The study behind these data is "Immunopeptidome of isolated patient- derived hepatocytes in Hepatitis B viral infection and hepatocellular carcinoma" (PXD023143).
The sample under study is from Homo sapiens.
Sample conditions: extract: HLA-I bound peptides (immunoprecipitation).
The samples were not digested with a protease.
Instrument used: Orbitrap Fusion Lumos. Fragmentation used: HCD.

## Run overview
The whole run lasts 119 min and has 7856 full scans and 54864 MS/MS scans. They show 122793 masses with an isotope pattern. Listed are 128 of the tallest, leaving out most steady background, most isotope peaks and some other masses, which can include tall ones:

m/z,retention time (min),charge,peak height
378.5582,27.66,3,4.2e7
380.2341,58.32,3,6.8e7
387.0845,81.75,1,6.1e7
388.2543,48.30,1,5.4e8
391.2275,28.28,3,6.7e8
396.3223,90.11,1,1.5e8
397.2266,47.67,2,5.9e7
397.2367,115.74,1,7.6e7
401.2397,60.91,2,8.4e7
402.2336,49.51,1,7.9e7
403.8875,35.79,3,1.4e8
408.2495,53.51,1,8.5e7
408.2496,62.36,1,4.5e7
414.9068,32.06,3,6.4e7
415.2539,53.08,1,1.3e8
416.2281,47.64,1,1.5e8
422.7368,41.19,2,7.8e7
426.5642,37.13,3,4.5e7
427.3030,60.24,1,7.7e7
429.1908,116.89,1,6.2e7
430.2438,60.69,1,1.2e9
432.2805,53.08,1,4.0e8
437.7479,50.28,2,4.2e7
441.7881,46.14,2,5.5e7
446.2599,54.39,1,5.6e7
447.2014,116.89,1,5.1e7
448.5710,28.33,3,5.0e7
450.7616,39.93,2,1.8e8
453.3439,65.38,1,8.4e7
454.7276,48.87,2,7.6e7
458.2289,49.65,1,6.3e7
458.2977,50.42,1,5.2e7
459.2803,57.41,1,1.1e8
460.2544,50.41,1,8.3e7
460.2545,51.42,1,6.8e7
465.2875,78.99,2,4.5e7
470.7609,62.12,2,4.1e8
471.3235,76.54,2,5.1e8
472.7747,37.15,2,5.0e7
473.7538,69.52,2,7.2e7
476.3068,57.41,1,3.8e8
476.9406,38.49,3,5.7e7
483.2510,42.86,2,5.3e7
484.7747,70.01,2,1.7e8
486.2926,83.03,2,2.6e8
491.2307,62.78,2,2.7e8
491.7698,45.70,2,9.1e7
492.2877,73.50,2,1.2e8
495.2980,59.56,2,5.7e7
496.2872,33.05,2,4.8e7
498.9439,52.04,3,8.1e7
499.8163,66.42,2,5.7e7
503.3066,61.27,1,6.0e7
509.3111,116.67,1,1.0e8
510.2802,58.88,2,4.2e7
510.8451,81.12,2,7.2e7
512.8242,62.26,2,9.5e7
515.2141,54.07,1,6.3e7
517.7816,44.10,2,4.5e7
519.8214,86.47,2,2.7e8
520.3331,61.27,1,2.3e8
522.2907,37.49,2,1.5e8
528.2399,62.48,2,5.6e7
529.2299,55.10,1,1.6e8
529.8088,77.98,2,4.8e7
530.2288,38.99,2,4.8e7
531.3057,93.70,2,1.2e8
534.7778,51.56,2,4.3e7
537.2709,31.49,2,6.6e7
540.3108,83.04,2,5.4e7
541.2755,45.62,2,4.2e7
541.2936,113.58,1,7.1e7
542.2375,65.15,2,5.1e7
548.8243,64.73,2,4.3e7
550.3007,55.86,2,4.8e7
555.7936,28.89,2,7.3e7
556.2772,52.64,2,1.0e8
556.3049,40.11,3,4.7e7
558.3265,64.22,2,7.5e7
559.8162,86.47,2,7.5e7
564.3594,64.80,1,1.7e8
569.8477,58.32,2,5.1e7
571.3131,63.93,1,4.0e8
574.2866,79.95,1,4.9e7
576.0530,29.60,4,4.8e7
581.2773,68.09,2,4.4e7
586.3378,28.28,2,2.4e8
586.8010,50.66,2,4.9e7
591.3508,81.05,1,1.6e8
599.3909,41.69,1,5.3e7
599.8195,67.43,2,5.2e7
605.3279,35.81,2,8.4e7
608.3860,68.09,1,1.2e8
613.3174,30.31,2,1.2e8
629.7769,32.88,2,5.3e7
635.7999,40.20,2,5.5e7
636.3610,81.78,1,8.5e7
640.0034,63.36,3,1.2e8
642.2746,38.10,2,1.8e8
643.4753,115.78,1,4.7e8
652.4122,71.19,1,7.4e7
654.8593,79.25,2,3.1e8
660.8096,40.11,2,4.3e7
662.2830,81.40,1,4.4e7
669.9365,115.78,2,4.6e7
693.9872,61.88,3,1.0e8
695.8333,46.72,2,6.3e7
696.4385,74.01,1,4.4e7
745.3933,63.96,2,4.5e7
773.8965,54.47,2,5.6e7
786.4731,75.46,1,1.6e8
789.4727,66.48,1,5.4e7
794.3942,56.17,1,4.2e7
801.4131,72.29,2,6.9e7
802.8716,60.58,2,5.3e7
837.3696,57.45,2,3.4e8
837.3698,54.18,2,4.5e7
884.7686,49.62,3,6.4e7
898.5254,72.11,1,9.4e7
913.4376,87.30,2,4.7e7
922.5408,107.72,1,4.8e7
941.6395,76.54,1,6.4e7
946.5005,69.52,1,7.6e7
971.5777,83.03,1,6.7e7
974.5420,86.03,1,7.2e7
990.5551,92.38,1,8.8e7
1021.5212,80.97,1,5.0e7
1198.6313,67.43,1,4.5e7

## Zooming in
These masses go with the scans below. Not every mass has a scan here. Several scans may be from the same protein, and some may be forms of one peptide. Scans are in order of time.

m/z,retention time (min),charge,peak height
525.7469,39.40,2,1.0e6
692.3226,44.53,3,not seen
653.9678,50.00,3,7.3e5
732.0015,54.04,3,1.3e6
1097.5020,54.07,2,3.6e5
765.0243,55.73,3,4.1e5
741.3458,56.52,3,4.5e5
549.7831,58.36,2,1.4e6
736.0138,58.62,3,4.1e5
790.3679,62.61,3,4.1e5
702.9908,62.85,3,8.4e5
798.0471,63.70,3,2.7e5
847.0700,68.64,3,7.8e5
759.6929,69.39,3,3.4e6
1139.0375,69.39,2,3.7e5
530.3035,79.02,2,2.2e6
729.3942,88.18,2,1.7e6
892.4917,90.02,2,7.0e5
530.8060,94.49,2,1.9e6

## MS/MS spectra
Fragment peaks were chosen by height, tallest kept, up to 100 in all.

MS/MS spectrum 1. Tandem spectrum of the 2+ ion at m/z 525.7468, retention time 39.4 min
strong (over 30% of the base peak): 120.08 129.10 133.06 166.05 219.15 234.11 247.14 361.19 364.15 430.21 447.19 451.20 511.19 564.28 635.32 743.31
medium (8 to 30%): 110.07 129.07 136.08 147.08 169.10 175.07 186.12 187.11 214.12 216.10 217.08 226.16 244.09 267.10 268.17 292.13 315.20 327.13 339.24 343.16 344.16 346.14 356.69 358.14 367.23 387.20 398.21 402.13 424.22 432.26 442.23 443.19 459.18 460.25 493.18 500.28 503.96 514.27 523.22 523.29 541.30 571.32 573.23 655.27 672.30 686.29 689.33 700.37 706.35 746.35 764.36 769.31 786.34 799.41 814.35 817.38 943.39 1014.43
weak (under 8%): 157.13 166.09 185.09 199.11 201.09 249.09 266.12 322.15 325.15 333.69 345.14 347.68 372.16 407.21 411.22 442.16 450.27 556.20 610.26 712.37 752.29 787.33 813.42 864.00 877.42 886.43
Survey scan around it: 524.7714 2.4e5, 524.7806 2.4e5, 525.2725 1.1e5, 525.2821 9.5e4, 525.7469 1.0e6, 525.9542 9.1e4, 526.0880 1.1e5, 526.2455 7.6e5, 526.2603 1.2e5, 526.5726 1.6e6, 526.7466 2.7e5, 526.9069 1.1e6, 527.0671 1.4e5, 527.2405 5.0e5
Assignment: FVNVNDQTN
Est. probability: 99%
Could also be: n/a
Assignments: y1 133.06 | a2 219.15 | imm(F) 120.08 | b3 361.19 | y2 234.11 | b2 247.14 | b4 460.25 | y4-H2O 459.18 | y2-NH3 217.08 | y7-H2O 786.34 | a4 432.26 | b6-NH3 672.30 | y2-H2O 216.10 | y5-H2O 573.23 | b6 689.33 | int NDQ 358.14 | int NVND 443.19 | b7 817.38 | y3-H2O 344.16 | y3-NH3 345.14

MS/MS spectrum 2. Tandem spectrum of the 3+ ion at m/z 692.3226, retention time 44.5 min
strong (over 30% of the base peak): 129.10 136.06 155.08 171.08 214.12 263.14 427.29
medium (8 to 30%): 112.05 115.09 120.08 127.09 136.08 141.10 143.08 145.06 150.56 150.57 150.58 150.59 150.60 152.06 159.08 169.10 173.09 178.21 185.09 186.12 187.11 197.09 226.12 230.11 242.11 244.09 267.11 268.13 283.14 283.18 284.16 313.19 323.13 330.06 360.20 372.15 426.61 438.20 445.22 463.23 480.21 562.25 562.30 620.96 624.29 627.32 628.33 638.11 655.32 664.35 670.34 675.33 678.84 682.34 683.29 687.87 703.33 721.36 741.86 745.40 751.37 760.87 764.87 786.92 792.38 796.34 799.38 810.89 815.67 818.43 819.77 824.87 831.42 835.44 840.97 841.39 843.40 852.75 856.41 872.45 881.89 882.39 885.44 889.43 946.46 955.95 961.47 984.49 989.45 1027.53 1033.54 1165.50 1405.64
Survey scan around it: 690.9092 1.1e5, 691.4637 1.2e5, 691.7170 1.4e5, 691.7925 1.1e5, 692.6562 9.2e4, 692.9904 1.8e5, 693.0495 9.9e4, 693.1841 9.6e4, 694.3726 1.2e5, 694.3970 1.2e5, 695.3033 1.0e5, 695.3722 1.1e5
Assignment: VNVNDQTNEGIM(ox)HESKPF
Est. probability: 90%
Could also be: n/a
Assignments: b2 214.12 | y2 263.14 | y15 2+ iso1 882.39 | a2 186.12 | imm(F) 120.08 | y15 2+ 881.89 | b2-NH3 197.09 | y14 2+ 824.87 | b3 313.19 | y12 1405.64

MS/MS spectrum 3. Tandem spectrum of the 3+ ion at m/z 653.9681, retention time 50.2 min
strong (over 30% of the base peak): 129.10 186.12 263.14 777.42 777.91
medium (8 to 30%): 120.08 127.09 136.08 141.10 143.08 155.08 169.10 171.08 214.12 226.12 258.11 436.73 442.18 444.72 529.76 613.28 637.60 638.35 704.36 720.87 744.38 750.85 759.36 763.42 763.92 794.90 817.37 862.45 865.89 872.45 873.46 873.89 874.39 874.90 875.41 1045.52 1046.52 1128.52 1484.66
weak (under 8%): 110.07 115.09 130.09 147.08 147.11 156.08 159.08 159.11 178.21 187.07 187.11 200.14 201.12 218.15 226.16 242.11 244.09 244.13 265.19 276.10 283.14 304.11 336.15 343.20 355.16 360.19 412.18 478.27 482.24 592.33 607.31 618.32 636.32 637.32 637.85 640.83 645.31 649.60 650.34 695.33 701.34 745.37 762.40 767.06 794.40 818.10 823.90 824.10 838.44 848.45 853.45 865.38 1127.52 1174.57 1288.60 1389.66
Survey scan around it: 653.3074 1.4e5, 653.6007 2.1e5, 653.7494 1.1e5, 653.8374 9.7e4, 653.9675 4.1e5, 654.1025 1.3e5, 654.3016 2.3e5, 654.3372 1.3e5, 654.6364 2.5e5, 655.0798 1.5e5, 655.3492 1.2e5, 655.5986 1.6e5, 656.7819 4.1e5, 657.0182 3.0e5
Assignment: NVNDQTNEGIMHESKPF
Est. probability: 99%
Could also be: n/a
Assignments: a2 186.12 | y2 263.14 | b2 214.12 | y15 2+ iso2 874.90 | y15 2+ iso1 874.39 | y15 2+ 873.89 | y7 875.41 | y9 iso1 1046.52 | y15-NH3 2+ iso1 865.89 | y9 1045.52 | y13 2+ 759.36 | y13-NH3 2+ 750.85 | imm(F) 120.08 | y6 744.38 | y10 1174.57 | y12 2+ 695.33 | y15-NH3 2+ 865.38 | int HESK 482.24 | y12 1389.66 | y4 478.27 | y11 1288.60 | y5 607.31 | imm(H) 110.07

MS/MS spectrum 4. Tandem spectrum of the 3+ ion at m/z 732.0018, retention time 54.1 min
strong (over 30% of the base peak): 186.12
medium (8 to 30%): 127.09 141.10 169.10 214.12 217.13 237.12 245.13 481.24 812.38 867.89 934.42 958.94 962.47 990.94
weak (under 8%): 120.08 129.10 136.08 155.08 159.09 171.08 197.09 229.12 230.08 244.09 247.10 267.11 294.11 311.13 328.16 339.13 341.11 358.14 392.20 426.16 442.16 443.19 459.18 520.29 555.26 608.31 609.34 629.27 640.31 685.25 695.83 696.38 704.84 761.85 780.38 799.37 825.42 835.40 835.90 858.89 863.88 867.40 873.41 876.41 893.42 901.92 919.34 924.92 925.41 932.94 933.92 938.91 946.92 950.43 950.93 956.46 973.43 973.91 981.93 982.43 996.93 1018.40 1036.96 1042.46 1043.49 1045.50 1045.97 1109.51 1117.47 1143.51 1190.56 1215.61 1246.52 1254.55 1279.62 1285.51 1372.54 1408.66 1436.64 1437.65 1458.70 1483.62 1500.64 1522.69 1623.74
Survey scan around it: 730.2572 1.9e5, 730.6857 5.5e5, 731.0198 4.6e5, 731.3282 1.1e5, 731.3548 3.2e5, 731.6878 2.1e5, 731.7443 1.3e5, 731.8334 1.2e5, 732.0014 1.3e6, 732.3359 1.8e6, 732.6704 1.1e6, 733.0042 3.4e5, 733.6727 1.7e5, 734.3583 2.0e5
Against scan 3, the neutral mass is about 234.10 Da heavier. Shared peaks include that scan's b2. Moved by the same mass: that scan's y7 to 1109.51 (y9 here), y9 to 1279.62 (y11 here), y10 to 1408.66 (y12 here), y11 to 1522.69 (y13 here), y12 to 1623.74 (y14 here).
Assignment: NVNDQTNEGIM(ox)HESKPFFA
Est. probability: 99%
Could also be: n/a
Assignments: a2 186.12 | y4 481.24 | b2 214.12 | y17 2+ 990.94 | int PF 245.13 | y14 2+ 812.38 | y8 962.47 | y15-NH3 2+ 867.89 | int PF-CO 217.13 | y17-CH4SO 2+ 958.94 | y2 237.12 | y16 2+ iso1 934.42 | y17-NH3 2+ 982.43 | int PFF 392.20 | imm(F) 120.08 | y9 1109.51 | y16 2+ 933.92 | int NDQ 358.14 | y13 2+ 761.85 | y6 696.38 | y11 1279.62 | y7 825.42 | y11 2+ 640.31 | y15 2+ 876.41 | y17-H2O 2+ 981.93 | int ND 230.08 | int DQ 244.09 | b3 328.16 | y11-CH4SO 1215.61 | y12 2+ 704.84 | b2-NH3 197.09 | int NDQT 459.18 | y14-CH4SO 2+ 780.38 | y16-NH3 2+ 925.41 | y5 609.34 | b3-NH3 311.13 | y16-CH4SO 2+ 901.92 | b4 443.19 | int KPFF 520.29 | y12-H2O 2+ 695.83 | y13 1522.69 | y9 2+ 555.26 | b4-NH3 426.16 | y12 1408.66 | y16-H2O 2+ 924.92 | y14 1623.74 | y11-CH4SO 2+ 608.31 | y15-H2O 2+ 867.40 | y13-CH4SO 1458.70 | int HE 267.11

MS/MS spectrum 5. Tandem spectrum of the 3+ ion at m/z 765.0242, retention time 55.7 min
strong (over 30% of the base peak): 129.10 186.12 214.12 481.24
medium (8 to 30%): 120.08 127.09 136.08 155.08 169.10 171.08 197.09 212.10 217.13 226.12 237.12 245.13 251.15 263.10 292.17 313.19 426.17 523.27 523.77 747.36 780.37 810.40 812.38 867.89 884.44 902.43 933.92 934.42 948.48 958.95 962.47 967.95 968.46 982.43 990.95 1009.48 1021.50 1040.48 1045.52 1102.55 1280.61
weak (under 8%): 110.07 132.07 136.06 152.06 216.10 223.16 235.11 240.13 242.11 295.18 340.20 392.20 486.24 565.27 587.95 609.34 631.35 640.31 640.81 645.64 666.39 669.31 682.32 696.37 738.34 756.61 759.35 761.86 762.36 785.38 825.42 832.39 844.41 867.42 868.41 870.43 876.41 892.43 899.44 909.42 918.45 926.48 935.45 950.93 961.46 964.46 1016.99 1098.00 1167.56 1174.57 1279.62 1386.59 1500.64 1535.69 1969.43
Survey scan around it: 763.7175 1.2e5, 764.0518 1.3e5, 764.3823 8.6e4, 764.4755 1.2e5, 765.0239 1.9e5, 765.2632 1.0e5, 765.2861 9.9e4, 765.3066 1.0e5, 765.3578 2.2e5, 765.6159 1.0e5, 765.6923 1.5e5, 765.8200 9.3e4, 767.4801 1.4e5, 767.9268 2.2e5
Against scan 4, the neutral mass is about 99.07 Da heavier. Recurring here: scan 4's y8, y11, y11 2+, y13 2+, y14 2+, y15 2+, y16 2+ and y17 2+. Shifted by that mass: scan 4's b2 to 313.19 (b3 here).
Assignment: VNVNDQTNEGIM(ox)HESKPFFA
Est. probability: 99%
Could also be: n/a
Assignments: b2 214.12 | a2 186.12 | y4 481.24 | y17 2+ 990.95 | imm(F) 120.08 | y14 2+ 812.38 | y9-CH4SO 1045.52 | b2-NH3 197.09 | y18 2+ 1040.48 | y8 962.47 | y17-NH3 2+ 982.43 | y16 2+ 933.92 | y15-NH3 2+ 867.89 | y17-CH4SO 2+ 958.95 | b3 313.19 | y2 237.12 | y11 iso1 1280.61 | y14-CH4SO 2+ 780.37 | y6 696.37 | imm(H) 110.07 | int PFF 392.20 | y15 2+ 876.41 | y11 1279.62 | y13 2+ iso1 762.36 | y11 2+ iso1 640.81 | y7 825.42 | precursor-NH3 3+ 759.35 | y15-CH4SO 2+ 844.41 | b3-H2O 295.18 | y11 2+ 640.31 | y13 2+ 761.86 | y5 609.34

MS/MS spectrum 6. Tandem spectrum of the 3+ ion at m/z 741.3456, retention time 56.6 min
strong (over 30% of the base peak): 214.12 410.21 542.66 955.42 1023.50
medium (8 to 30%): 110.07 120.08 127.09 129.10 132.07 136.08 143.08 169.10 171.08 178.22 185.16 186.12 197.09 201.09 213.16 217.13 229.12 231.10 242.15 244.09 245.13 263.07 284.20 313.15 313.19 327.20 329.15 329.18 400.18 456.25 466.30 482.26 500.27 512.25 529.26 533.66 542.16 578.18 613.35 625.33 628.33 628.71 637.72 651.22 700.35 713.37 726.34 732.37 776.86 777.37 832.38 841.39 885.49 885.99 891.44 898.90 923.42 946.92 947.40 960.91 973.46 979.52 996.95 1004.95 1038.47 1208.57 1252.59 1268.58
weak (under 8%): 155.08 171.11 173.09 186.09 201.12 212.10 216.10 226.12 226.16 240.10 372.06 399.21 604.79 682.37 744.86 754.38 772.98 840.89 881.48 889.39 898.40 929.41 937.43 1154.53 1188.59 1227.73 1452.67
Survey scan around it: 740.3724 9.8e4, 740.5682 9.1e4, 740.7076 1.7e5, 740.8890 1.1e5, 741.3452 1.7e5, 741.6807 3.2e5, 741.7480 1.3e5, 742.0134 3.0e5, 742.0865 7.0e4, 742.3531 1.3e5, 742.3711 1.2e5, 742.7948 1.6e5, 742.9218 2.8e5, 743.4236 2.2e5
Relative to scan 5, the neutral mass is about 71.04 Da lighter. The peaks in common include that scan's b2 and b3. Shifted by that mass: scan 5's y4 to 410.21 (y3 here), y6 to 625.33 (y5 here), y7 to 754.38 (y6 here), y8 to 891.44 (y7 here), y11 to 1208.57 (y10 here).
Assignment: VNVNDQTNEGIM(ox)HESKPFF
Est. probability: 99%
Could also be: n/a
Assignments: b2 214.12 | y3 410.21 | imm(F) 120.08 | a2 186.12 | b2-NH3 197.09 | y17 2+ 1004.95 | y7 891.44 | y14 2+ iso1 841.39 | int VND 329.15 | y13 2+ 776.86 | y15 2+ iso1 898.90 | b3 313.19 | y5 625.33 | b17-NH3 2+ 946.92 | y8 1038.47 | y14-NH3 2+ 832.38 | y10 1208.57 | imm(H) 110.07 | y12 2+ 726.34 | y2 313.15 | y15 2+ 898.40 | y14 2+ 840.89 | y10 2+ 604.79 | y6 754.38 | y15-H2O 2+ 889.39 | y13-CH4SO 2+ 744.86

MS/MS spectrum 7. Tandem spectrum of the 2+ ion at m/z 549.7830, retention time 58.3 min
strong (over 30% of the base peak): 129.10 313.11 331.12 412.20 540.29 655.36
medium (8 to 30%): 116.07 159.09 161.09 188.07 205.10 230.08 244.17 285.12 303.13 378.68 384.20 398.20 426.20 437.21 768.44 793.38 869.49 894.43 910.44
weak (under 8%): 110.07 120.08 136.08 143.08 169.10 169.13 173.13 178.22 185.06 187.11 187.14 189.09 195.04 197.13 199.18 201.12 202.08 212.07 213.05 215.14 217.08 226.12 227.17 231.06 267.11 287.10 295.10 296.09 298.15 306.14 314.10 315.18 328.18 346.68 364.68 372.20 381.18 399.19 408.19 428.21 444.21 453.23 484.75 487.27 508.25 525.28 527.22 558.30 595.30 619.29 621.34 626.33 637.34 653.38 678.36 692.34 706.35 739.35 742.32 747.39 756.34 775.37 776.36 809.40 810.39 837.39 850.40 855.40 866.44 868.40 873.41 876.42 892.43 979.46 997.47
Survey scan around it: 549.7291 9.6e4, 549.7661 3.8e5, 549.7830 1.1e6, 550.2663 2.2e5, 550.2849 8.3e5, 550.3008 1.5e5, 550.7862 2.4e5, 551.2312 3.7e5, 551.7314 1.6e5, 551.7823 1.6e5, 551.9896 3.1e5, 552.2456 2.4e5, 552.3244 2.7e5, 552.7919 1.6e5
Assignment: DNTLPAGWKP
Est. probability: 99%
Could also be: n/a
Assignments: y6 655.36 | b3-H2O 313.11 | int PAGWK 540.29 | b3 331.12 | int PAGW 412.20 | b2 230.08 | y2 244.17 | y7 768.44 | y1 116.07 | b4-H2O 426.20 | y8 869.49 | imm(W) 159.09 | a3 303.13 | y6 2+ 328.18 | int PAG 226.12 | int WK 315.18 | b8-H2O 837.39 | y5 558.30 | b2-NH3 213.05 | b2-H2O 212.07 | a2 202.08 | y4 487.27 | int TL-H2O 197.13 | int TL-CO 187.14 | b8 855.40 | int TL 215.14 | b4 444.21 | int PA 169.10 | int GWK 372.20 | b3-NH3 314.10

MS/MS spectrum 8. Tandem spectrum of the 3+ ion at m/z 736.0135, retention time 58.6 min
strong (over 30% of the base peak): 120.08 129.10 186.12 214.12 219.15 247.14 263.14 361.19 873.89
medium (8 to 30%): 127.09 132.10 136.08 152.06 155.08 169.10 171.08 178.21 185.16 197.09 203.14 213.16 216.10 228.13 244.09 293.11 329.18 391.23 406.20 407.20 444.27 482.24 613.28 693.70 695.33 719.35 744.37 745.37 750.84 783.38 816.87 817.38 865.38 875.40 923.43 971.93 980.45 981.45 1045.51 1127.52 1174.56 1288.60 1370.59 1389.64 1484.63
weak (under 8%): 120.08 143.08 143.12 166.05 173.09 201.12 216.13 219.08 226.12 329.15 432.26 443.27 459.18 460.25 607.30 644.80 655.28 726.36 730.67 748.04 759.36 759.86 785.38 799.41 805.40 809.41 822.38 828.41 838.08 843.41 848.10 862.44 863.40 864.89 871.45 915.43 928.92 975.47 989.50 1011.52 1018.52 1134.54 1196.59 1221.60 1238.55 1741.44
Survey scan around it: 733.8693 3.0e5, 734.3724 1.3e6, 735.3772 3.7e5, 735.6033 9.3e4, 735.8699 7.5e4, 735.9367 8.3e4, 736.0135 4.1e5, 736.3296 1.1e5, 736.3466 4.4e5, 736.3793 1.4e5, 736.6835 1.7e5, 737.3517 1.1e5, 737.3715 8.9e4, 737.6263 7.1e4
Against scan 3, this peptide measures about 246.14 Da heavier. Recurring here: that scan's y7, y9, y10, y11, y12, y12 2+, y13 2+ and y15 2+. Shifted by that mass: scan 3's b2 to 460.25 (b4 here).
Assignment: FVNVNDQTNEGIMHESKPF
Est. probability: 99%
Could also be: n/a
Assignments: a2 219.15 | y2 263.14 | imm(F) 120.08 | b3 361.19 | b2 247.14 | int VN-CO 186.12 | y15 2+ 873.89 | int VN 214.12 | y7 875.40 | y9 1045.51 | y12 2+ 695.33 | y11 1288.60 | y6 744.37 | y16 2+ 923.43 | y17 2+ 980.45 | y12 1389.64 | y10 1174.56 | b7 817.38 | int TN 216.10 | y13-NH3 2+ 750.84 | y17-NH3 2+ 971.93 | int HESK 482.24 | y14 2+ 816.87 | int DQ 244.09 | y3 391.23 | y15-NH3 2+ 865.38 | b4 460.25 | int VND 329.15 | y13 2+ iso1 759.86 | a4 432.26 | y5 607.30 | int NDQT 459.18 | y11 2+ 644.80 | b15 2+ 864.89 | y13 2+ 759.36 | int SK 216.13 | y6-H2O 726.36

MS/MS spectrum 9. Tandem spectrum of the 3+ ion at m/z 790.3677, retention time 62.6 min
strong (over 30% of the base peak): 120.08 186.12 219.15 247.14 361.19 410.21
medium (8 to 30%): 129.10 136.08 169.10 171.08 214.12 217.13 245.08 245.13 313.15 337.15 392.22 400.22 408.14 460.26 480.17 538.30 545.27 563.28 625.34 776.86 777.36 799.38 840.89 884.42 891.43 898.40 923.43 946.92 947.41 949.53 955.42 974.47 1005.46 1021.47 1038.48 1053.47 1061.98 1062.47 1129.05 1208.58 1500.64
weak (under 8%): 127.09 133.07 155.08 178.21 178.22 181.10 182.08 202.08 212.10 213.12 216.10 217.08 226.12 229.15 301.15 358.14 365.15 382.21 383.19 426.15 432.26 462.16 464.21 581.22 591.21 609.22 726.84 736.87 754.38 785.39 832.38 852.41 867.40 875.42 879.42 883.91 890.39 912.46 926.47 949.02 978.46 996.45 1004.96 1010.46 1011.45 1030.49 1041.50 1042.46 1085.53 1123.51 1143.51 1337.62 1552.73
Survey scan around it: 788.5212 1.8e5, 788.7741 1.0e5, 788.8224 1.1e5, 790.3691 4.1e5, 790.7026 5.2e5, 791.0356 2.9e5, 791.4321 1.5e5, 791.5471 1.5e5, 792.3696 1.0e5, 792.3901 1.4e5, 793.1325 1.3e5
Relative to scan 6, this peptide measures about 147.07 Da heavier. Recurring here: scan 6's y6, y7, y8, y10, y13 2+, y14 2+, y15 2+ and y17 2+. Shifted by that mass: scan 6's b2 to 361.19 (b3 here), b3 to 460.26 (b4 here).
Assignment: FVNVNDQTNEGIM(ox)HESKPFF
Est. probability: 99%
Could also be: n/a
Assignments: a2 219.15 | imm(F) 120.08 | b3 361.19 | y3 410.21 | int VN-CO 186.12 | b2 247.14 | int VN 214.12 | int PF 245.13 | y16 2+ 955.42 | y7 891.43 | y8 1038.48 | int PF-CO 217.13 | y16-CH4SO 2+ 923.43 | y2 313.15 | y10 1208.58 | y18 2+ 1061.98 | y8-CH4SO 974.47 | b4 460.26 | y4 538.30 | y15 2+ 898.40 | y13 2+ iso1 777.36 | y5 625.34 | y17 2+ iso1 1005.46 | y14 2+ 840.89 | y16-NH3 2+ 946.92 | y13 2+ 776.86 | b7-H2O 799.38 | y18-NH3 2+ 1053.47 | a4 432.26 | y14-NH3 2+ 832.38 | int ES 217.08 | y17 2+ 1004.96 | y17-NH3 2+ 996.45 | b10-H2O 1143.51 | y6 754.38 | y11 1337.62 | int TN 216.10 | int NDQ 358.14

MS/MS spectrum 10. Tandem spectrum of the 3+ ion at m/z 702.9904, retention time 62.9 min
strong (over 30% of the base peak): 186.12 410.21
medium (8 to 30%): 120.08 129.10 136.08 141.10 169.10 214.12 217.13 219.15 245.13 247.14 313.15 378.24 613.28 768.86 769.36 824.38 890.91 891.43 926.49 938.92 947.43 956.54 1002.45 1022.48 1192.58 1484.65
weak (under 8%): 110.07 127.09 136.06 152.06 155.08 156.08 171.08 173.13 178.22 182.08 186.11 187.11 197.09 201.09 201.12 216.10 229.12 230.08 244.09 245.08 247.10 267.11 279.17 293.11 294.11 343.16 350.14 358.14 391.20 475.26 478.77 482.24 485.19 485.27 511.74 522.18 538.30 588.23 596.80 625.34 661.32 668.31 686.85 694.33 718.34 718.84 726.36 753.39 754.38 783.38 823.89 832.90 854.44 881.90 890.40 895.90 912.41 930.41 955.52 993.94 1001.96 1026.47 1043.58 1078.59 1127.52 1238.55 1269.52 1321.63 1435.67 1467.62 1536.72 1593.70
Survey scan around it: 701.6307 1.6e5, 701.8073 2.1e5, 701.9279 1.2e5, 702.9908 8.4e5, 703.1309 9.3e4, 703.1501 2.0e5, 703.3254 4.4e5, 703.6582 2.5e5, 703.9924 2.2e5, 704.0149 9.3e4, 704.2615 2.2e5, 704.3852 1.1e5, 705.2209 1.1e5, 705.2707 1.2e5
Relative to scan 3, the neutral mass is about 147.07 Da heavier. Shared peaks include that scan's b2. Moved by the same mass: scan 3's y2 to 410.21 (y3 here), y4 to 625.34 (y5 here), y5 to 754.38 (y6 here), y6 to 891.43 (y7 here), y7 to 1022.48 (y8 here).
Assignment: NVNDQTNEGIMHESKPFF
Est. probability: 99%
Could also be: n/a
Assignments: a2 186.12 | y3 410.21 | b2 214.12 | y16 2+ 947.43 | int PF 245.13 | y13 2+ iso1 769.36 | y13 2+ 768.86 | y7 891.43 | y8 1022.48 | y16-NH3 2+ 938.92 | y10 1192.58 | int PF-CO 217.13 | imm(F) 120.08 | y14-NH3 2+ 824.38 | y15 2+ iso1 890.91 | y2 313.15 | y5 625.34 | y13 1536.72 | y10 2+ 596.80 | y12 2+ iso1 718.84 | int ND 230.08 | imm(H) 110.07 | int HESK 482.24 | y6 754.38 | y12 1435.67 | y12 2+ 718.34 | y14 2+ 832.90 | int NDQ 358.14 | y11 1321.63 | y15 2+ 890.40 | int DQ 244.09 | y4 538.30 | y15-NH3 2+ 881.90 | y8 2+ 511.74 | int HE 267.11 | y14-H2O 2+ 823.89 | int MHES 485.19 | int TN 216.10 | y11 2+ 661.32 | b2-NH3 197.09

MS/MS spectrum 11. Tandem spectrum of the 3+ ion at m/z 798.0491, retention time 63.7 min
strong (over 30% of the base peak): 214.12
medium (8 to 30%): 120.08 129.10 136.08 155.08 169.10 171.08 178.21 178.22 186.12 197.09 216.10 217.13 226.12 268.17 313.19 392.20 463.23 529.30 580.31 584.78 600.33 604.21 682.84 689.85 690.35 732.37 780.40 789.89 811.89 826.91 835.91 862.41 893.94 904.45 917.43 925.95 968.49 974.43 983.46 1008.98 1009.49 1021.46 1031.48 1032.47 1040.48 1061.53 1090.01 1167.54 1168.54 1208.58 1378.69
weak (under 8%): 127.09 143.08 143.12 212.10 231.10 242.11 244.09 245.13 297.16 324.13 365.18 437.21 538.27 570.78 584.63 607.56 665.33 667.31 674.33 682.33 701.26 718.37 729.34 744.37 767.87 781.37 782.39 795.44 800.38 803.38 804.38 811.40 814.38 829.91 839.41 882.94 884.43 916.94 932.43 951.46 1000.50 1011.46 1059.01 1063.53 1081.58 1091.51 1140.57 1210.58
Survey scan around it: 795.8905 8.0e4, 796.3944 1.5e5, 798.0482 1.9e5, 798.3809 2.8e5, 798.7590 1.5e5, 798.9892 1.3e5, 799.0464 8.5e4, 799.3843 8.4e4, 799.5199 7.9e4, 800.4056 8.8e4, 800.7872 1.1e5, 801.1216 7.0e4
Against scan 5, this peptide measures about 99.07 Da heavier. The peaks in common include that scan's b2 and b3. Moved by the same mass, divided by the ion's charge: scan 5's y4 to 580.31 (y5 here), y6 to 795.44 (y7 here), y8 to 1061.53 (y9 here), y11 to 1378.69 (y12 here), y11 2+ to 689.85 (y12 2+ here).
Assignment: VNVNDQTNEGIM(ox)HESKPFFAV
Est. probability: 99%
Could also be: n/a
Assignments: b2 214.12 | y5 580.31 | a2 186.12 | y18 2+ 1040.48 | imm(F) 120.08 | y17 2+ 983.46 | b2-NH3 197.09 | int PFFA 463.23 | y9 1061.53 | y10 1208.58 | y12 2+ iso1 690.35 | y16-NH3 2+ 917.43 | y18-H2O 2+ 1031.48 | int PFF 392.20 | b3 313.19 | y12 1378.69 | y14 2+ iso1 811.89 | y19 2+ 1090.01 | b11-NH3 1167.54 | y12 2+ 689.85 | y16-H2O 2+ 916.94 | y14 2+ 811.40 | y7 795.44

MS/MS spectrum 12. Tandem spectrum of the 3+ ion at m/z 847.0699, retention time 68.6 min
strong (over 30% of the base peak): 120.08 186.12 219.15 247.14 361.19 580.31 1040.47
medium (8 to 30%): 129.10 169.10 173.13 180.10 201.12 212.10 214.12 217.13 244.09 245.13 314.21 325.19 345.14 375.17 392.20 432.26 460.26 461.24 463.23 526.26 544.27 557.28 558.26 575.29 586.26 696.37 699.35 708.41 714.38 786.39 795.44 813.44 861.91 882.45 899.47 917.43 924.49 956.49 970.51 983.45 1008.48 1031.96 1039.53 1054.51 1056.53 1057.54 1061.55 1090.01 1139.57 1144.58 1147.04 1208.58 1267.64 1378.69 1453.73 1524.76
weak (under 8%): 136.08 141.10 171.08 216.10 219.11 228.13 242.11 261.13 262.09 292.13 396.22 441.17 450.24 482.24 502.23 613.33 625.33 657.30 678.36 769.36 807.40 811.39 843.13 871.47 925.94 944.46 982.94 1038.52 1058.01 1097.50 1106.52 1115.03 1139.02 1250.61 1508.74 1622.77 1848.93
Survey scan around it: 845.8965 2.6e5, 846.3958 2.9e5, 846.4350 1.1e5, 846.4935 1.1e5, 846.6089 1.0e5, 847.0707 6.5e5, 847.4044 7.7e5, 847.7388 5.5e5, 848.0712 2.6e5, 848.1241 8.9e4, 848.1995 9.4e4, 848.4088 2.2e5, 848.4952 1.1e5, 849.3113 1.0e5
Against scan 11, the neutral mass is about 147.06 Da heavier. The peaks in common include scan 11's y7, y9, y10, y12, y14 2+, y17 2+, y18 2+ and y19 2+. Moved by the same mass: scan 11's b2 to 361.19 (b3 here), b3 to 460.26 (b4 here).
Assignment: FVNVNDQTNEGIM(ox)HESKPFFAV
Est. probability: 99%
Could also be: n/a
Assignments: a2 219.15 | imm(F) 120.08 | b3 361.19 | b2 247.14 | int VN-CO 186.12 | y5 580.31 | y18 2+ 1040.47 | y7 795.44 | int VN 214.12 | int PFF 392.20 | y9 1061.55 | int PF 245.13 | int PFFA 463.23 | y19 2+ 1090.01 | y16-NH3 2+ 917.43 | y8 924.49 | y20 2+ 1147.04 | a4 432.26 | y18-NH3 2+ 1031.96 | y18-CH4SO 2+ 1008.48 | y15 2+ 861.91 | y17 2+ 983.45 | y10 1208.58 | int PF-CO 217.13 | int DQ 244.09 | b4 460.26 | y12 1378.69 | y6 708.41 | int DQT 345.14 | b5-NH3 557.28 | y10-CH4SO 1144.58 | y14 2+ 811.39 | int FA 219.11 | y19-CH4SO 2+ 1058.01 | int IM(ox) 261.13 | y20-CH4SO 2+ 1115.03 | y16 2+ 925.94 | int TN 216.10 | int HESK 482.24

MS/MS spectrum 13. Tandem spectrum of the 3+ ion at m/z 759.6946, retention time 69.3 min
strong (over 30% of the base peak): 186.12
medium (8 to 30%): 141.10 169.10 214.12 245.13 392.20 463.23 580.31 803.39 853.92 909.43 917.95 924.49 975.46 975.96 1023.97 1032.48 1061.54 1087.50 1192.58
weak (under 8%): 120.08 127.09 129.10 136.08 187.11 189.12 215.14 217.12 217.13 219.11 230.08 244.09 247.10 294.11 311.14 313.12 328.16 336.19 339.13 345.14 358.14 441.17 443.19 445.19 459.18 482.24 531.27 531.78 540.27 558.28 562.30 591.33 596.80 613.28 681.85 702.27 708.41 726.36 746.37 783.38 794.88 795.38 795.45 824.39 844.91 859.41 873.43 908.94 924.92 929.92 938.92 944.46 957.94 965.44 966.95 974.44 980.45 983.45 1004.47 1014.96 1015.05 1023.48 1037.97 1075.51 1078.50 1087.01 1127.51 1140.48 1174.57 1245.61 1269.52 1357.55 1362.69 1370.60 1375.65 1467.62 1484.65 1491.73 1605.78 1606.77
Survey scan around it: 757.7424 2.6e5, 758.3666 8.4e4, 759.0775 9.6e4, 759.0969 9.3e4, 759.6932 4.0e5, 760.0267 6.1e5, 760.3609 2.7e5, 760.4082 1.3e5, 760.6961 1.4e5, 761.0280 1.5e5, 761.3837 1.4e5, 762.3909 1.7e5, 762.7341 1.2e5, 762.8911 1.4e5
Against scan 10, the neutral mass is about 170.11 Da heavier. The peaks in common include that scan's b2. Moved by the same mass: scan 10's y3 to 580.31 (y5 here), y4 to 708.41 (y6 here), y5 to 795.45 (y7 here), y6 to 924.49 (y8 here), y7 to 1061.54 (y9 here).
Assignment: NVNDQTNEGIMHESKPFFAV
Est. probability: 99%
Could also be: n/a
Assignments: a2 186.12 | y18 2+ 1032.48 | b2 214.12 | y5 580.31 | y9 1061.54 | y15 2+ 853.92 | y10 1192.58 | y17 2+ iso1 975.96 | y16-NH3 2+ 909.43 | int PF 245.13 | y18-NH3 2+ 1023.97 | int PFF 392.20 | int PFFA 463.23 | y16 2+ 917.95 | y8 924.49 | y17 2+ 975.46 | y14 2+ 803.39 | int NDQ 358.14 | y12 1362.69 | y7 795.45 | imm(F) 120.08 | int FA 219.11 | int ND 230.08 | int PF-CO 217.13 | y12 2+ 681.85 | y18-H2O 2+ 1023.48 | int NDQT 459.18 | y14 iso1 1606.77 | int DQ 244.09 | y13 2+ 746.37 | y10 2+ 596.80 | y10-H2O 1174.57 | b3 328.16 | y2 189.12 | y13 1491.73 | y15-H2O 2+ 844.91 | b3-NH3 311.14 | b4 443.19 | y17-NH3 2+ 966.95 | y16-H2O 2+ 908.94 | int DQT 345.14 | int HESK 482.24 | y3 336.19 | y9 2+ iso1 531.78 | y14-NH3 2+ 794.88 | y14 1605.78 | y6 708.41 | y9 2+ 531.27

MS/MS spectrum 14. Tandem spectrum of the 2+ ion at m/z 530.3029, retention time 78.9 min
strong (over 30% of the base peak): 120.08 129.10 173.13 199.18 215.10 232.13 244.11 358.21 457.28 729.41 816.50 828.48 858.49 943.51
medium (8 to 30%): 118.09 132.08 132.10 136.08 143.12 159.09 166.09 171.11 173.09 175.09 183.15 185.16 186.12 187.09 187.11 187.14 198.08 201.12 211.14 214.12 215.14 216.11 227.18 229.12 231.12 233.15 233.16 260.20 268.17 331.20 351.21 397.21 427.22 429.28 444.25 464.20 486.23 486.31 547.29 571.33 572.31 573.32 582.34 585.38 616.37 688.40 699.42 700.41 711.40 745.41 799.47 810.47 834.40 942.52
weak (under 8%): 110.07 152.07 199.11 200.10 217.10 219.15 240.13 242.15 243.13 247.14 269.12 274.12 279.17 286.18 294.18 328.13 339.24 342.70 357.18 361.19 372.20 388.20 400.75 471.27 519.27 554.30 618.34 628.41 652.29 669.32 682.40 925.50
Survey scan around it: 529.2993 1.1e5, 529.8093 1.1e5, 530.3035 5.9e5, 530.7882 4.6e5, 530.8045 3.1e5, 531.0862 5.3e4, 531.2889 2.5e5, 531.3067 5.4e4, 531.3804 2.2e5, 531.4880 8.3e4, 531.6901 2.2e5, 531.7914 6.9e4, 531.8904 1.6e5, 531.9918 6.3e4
Assignment: GWKPLFVNV
Est. probability: 99%
Could also be: n/a
Assignments: b6 729.41 | y2 232.13 | imm(F) 120.08 | b7 828.48 | y2-NH3 215.10 | int PLF 358.21 | int PLFV 457.28 | y7 816.50 | b2 244.11 | int KPLF 486.31 | a2 216.11 | b8 942.52 | b5 582.34 | y2-H2O 214.12 | y1 118.09 | imm(W) 159.09 | y6 688.40 | int PLFVN 571.33 | y7-NH3 799.47 | b7-H2O 810.47 | y3 331.20 | b6-H2O 711.40 | int FVN 361.19 | b8-NH3 925.50 | b3 372.20 | int KPL 339.24

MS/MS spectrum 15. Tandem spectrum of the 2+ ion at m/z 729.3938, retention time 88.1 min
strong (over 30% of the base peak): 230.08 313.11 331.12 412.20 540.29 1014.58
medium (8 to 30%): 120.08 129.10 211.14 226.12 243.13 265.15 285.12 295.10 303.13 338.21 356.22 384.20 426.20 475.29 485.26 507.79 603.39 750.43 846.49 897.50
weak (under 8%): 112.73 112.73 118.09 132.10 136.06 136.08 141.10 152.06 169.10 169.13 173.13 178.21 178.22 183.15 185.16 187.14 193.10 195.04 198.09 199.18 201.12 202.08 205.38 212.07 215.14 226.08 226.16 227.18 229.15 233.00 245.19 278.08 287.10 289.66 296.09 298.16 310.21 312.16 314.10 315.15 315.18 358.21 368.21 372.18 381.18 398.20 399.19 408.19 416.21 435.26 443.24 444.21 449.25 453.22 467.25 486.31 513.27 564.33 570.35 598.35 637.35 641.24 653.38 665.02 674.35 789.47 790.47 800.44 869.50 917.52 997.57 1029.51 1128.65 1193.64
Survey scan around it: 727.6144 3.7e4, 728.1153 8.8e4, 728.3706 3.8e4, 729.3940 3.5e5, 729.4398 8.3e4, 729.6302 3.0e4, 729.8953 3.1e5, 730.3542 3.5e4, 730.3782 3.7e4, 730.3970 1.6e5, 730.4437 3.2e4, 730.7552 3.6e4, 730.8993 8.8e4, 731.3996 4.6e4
Against scan 7, this peptide measures about 359.22 Da heavier. The peaks in common include scan 7's b2, b3 and b4. Moved by the same mass: scan 7's y1 to 475.29 (y4 here), y2 to 603.39 (y5 here), y4 to 846.49 (y7 here), y5 to 917.52 (y8 here), y6 to 1014.58 (y9 here).
Assignment: DNTLPAGWKPLFV
Est. probability: 99%
Could also be: n/a
Assignments: y9 1014.58 | b3-H2O 313.11 | b3 331.12 | int PAGWK 540.29 | b2 230.08 | int PAGW 412.20 | b4-H2O 426.20 | y5 603.39 | y4 475.29 | a3 303.13 | imm(F) 120.08 | y2 265.15 | y9 2+ 507.79 | y7 846.49 | int PAG 226.12 | int LP 211.14 | int TL 215.14 | int WK 315.18 | int PA 169.10 | int KPLF 486.31 | int PLF 358.21 | a4 416.21 | int LP-CO 183.15 | y8 917.52 | int PAGWKP 637.35 | int AGW 315.15 | b2-H2O 212.07 | b11 1193.64 | y6 789.47 | b3-NH3 314.10 | int TL-CO 187.14 | a2 202.08 | int PA-CO 141.10 | y1 118.09 | b4 444.21 | int AGWK 443.24 | y10 2+ 564.33 | int KP 226.16

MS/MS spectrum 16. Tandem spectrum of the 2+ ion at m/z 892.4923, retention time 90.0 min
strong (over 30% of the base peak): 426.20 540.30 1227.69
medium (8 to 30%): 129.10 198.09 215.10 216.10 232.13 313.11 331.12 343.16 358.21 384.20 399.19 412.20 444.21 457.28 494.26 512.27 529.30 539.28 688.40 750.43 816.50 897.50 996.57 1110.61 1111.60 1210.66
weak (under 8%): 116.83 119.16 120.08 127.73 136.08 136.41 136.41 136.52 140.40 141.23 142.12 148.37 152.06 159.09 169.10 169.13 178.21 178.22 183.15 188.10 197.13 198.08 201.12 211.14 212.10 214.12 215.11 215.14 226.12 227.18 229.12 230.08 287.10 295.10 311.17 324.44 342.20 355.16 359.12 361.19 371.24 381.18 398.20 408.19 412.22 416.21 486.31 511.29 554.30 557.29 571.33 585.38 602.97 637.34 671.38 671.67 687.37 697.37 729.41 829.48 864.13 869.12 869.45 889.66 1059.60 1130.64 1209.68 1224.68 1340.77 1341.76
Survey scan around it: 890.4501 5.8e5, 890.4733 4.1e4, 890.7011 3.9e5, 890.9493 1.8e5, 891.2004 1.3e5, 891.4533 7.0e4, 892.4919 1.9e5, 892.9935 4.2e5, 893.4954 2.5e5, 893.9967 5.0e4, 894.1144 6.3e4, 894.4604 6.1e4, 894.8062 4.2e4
Relative to scan 14, this peptide measures about 724.38 Da heavier. Shared peaks include scan 14's y2, y6 and y7.
Assignment: LDNTLPAGWKPLFVNV
Est. probability: 99%
Could also be: n/a
Assignments: y11 1227.69 | b4-H2O 426.20 | int PAGWK 540.30 | b4 444.21 | y6 688.40 | int DNT-H2O 313.11 | int PAGW 412.20 | b5-H2O 539.28 | int DNT 331.12 | y7 816.50 | y2 232.13 | int PLF 358.21 | a5 529.30 | y2-NH3 215.10 | b3 343.16 | y11-NH3 1210.66 | int PLFV 457.28 | b2 229.12 | y9 1059.60 | a4 416.21 | b5 557.29 | int PAG 226.12 | y2-H2O 214.12 | imm(F) 120.08 | y12 1340.77 | y10 1130.64 | int PLFVN 571.33 | int KPLF 486.31 | a2 201.12 | int PAGWKP 637.34 | y6-NH3 671.38 | int FVN 361.19 | imm(W) 159.09

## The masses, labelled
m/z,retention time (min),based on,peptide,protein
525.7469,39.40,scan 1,FVNVNDQTN,CPS1
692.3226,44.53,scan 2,VNVNDQTNEGIM(ox)HESKPF,CPS1
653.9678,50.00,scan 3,NVNDQTNEGIMHESKPF,CPS1
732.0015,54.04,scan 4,NVNDQTNEGIM(ox)HESKPFFA,CPS1
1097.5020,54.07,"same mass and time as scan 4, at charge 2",NVNDQTNEGIM(ox)HESKPFFA,CPS1
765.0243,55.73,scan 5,VNVNDQTNEGIM(ox)HESKPFFA,CPS1
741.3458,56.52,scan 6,VNVNDQTNEGIM(ox)HESKPFF,CPS1
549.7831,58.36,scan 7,DNTLPAGWKP,CPS1
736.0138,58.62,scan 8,FVNVNDQTNEGIMHESKPF,CPS1
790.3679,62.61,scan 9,FVNVNDQTNEGIM(ox)HESKPFF,CPS1
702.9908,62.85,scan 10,NVNDQTNEGIMHESKPFF,CPS1
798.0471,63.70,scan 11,VNVNDQTNEGIM(ox)HESKPFFAV,CPS1
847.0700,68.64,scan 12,FVNVNDQTNEGIM(ox)HESKPFFAV,CPS1
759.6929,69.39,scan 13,NVNDQTNEGIMHESKPFFAV,CPS1
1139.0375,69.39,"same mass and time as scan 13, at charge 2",NVNDQTNEGIMHESKPFFAV,CPS1
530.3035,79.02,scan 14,GWKPLFVNV,CPS1
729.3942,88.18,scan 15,DNTLPAGWKPLFV,CPS1
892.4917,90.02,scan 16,LDNTLPAGWKPLFVNV,CPS1
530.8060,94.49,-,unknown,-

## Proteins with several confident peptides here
- Scans 1, 2, 3, 4, 5, 6, 7, 8, 9, 10, 11, 12, 13, 14, 15 and 16: 16 peptides of Carbamoyl-phosphate synthase [ammonia], mitochondrial (CPS1, P31327). These scans cover residues 341-374 of its 1500 residues.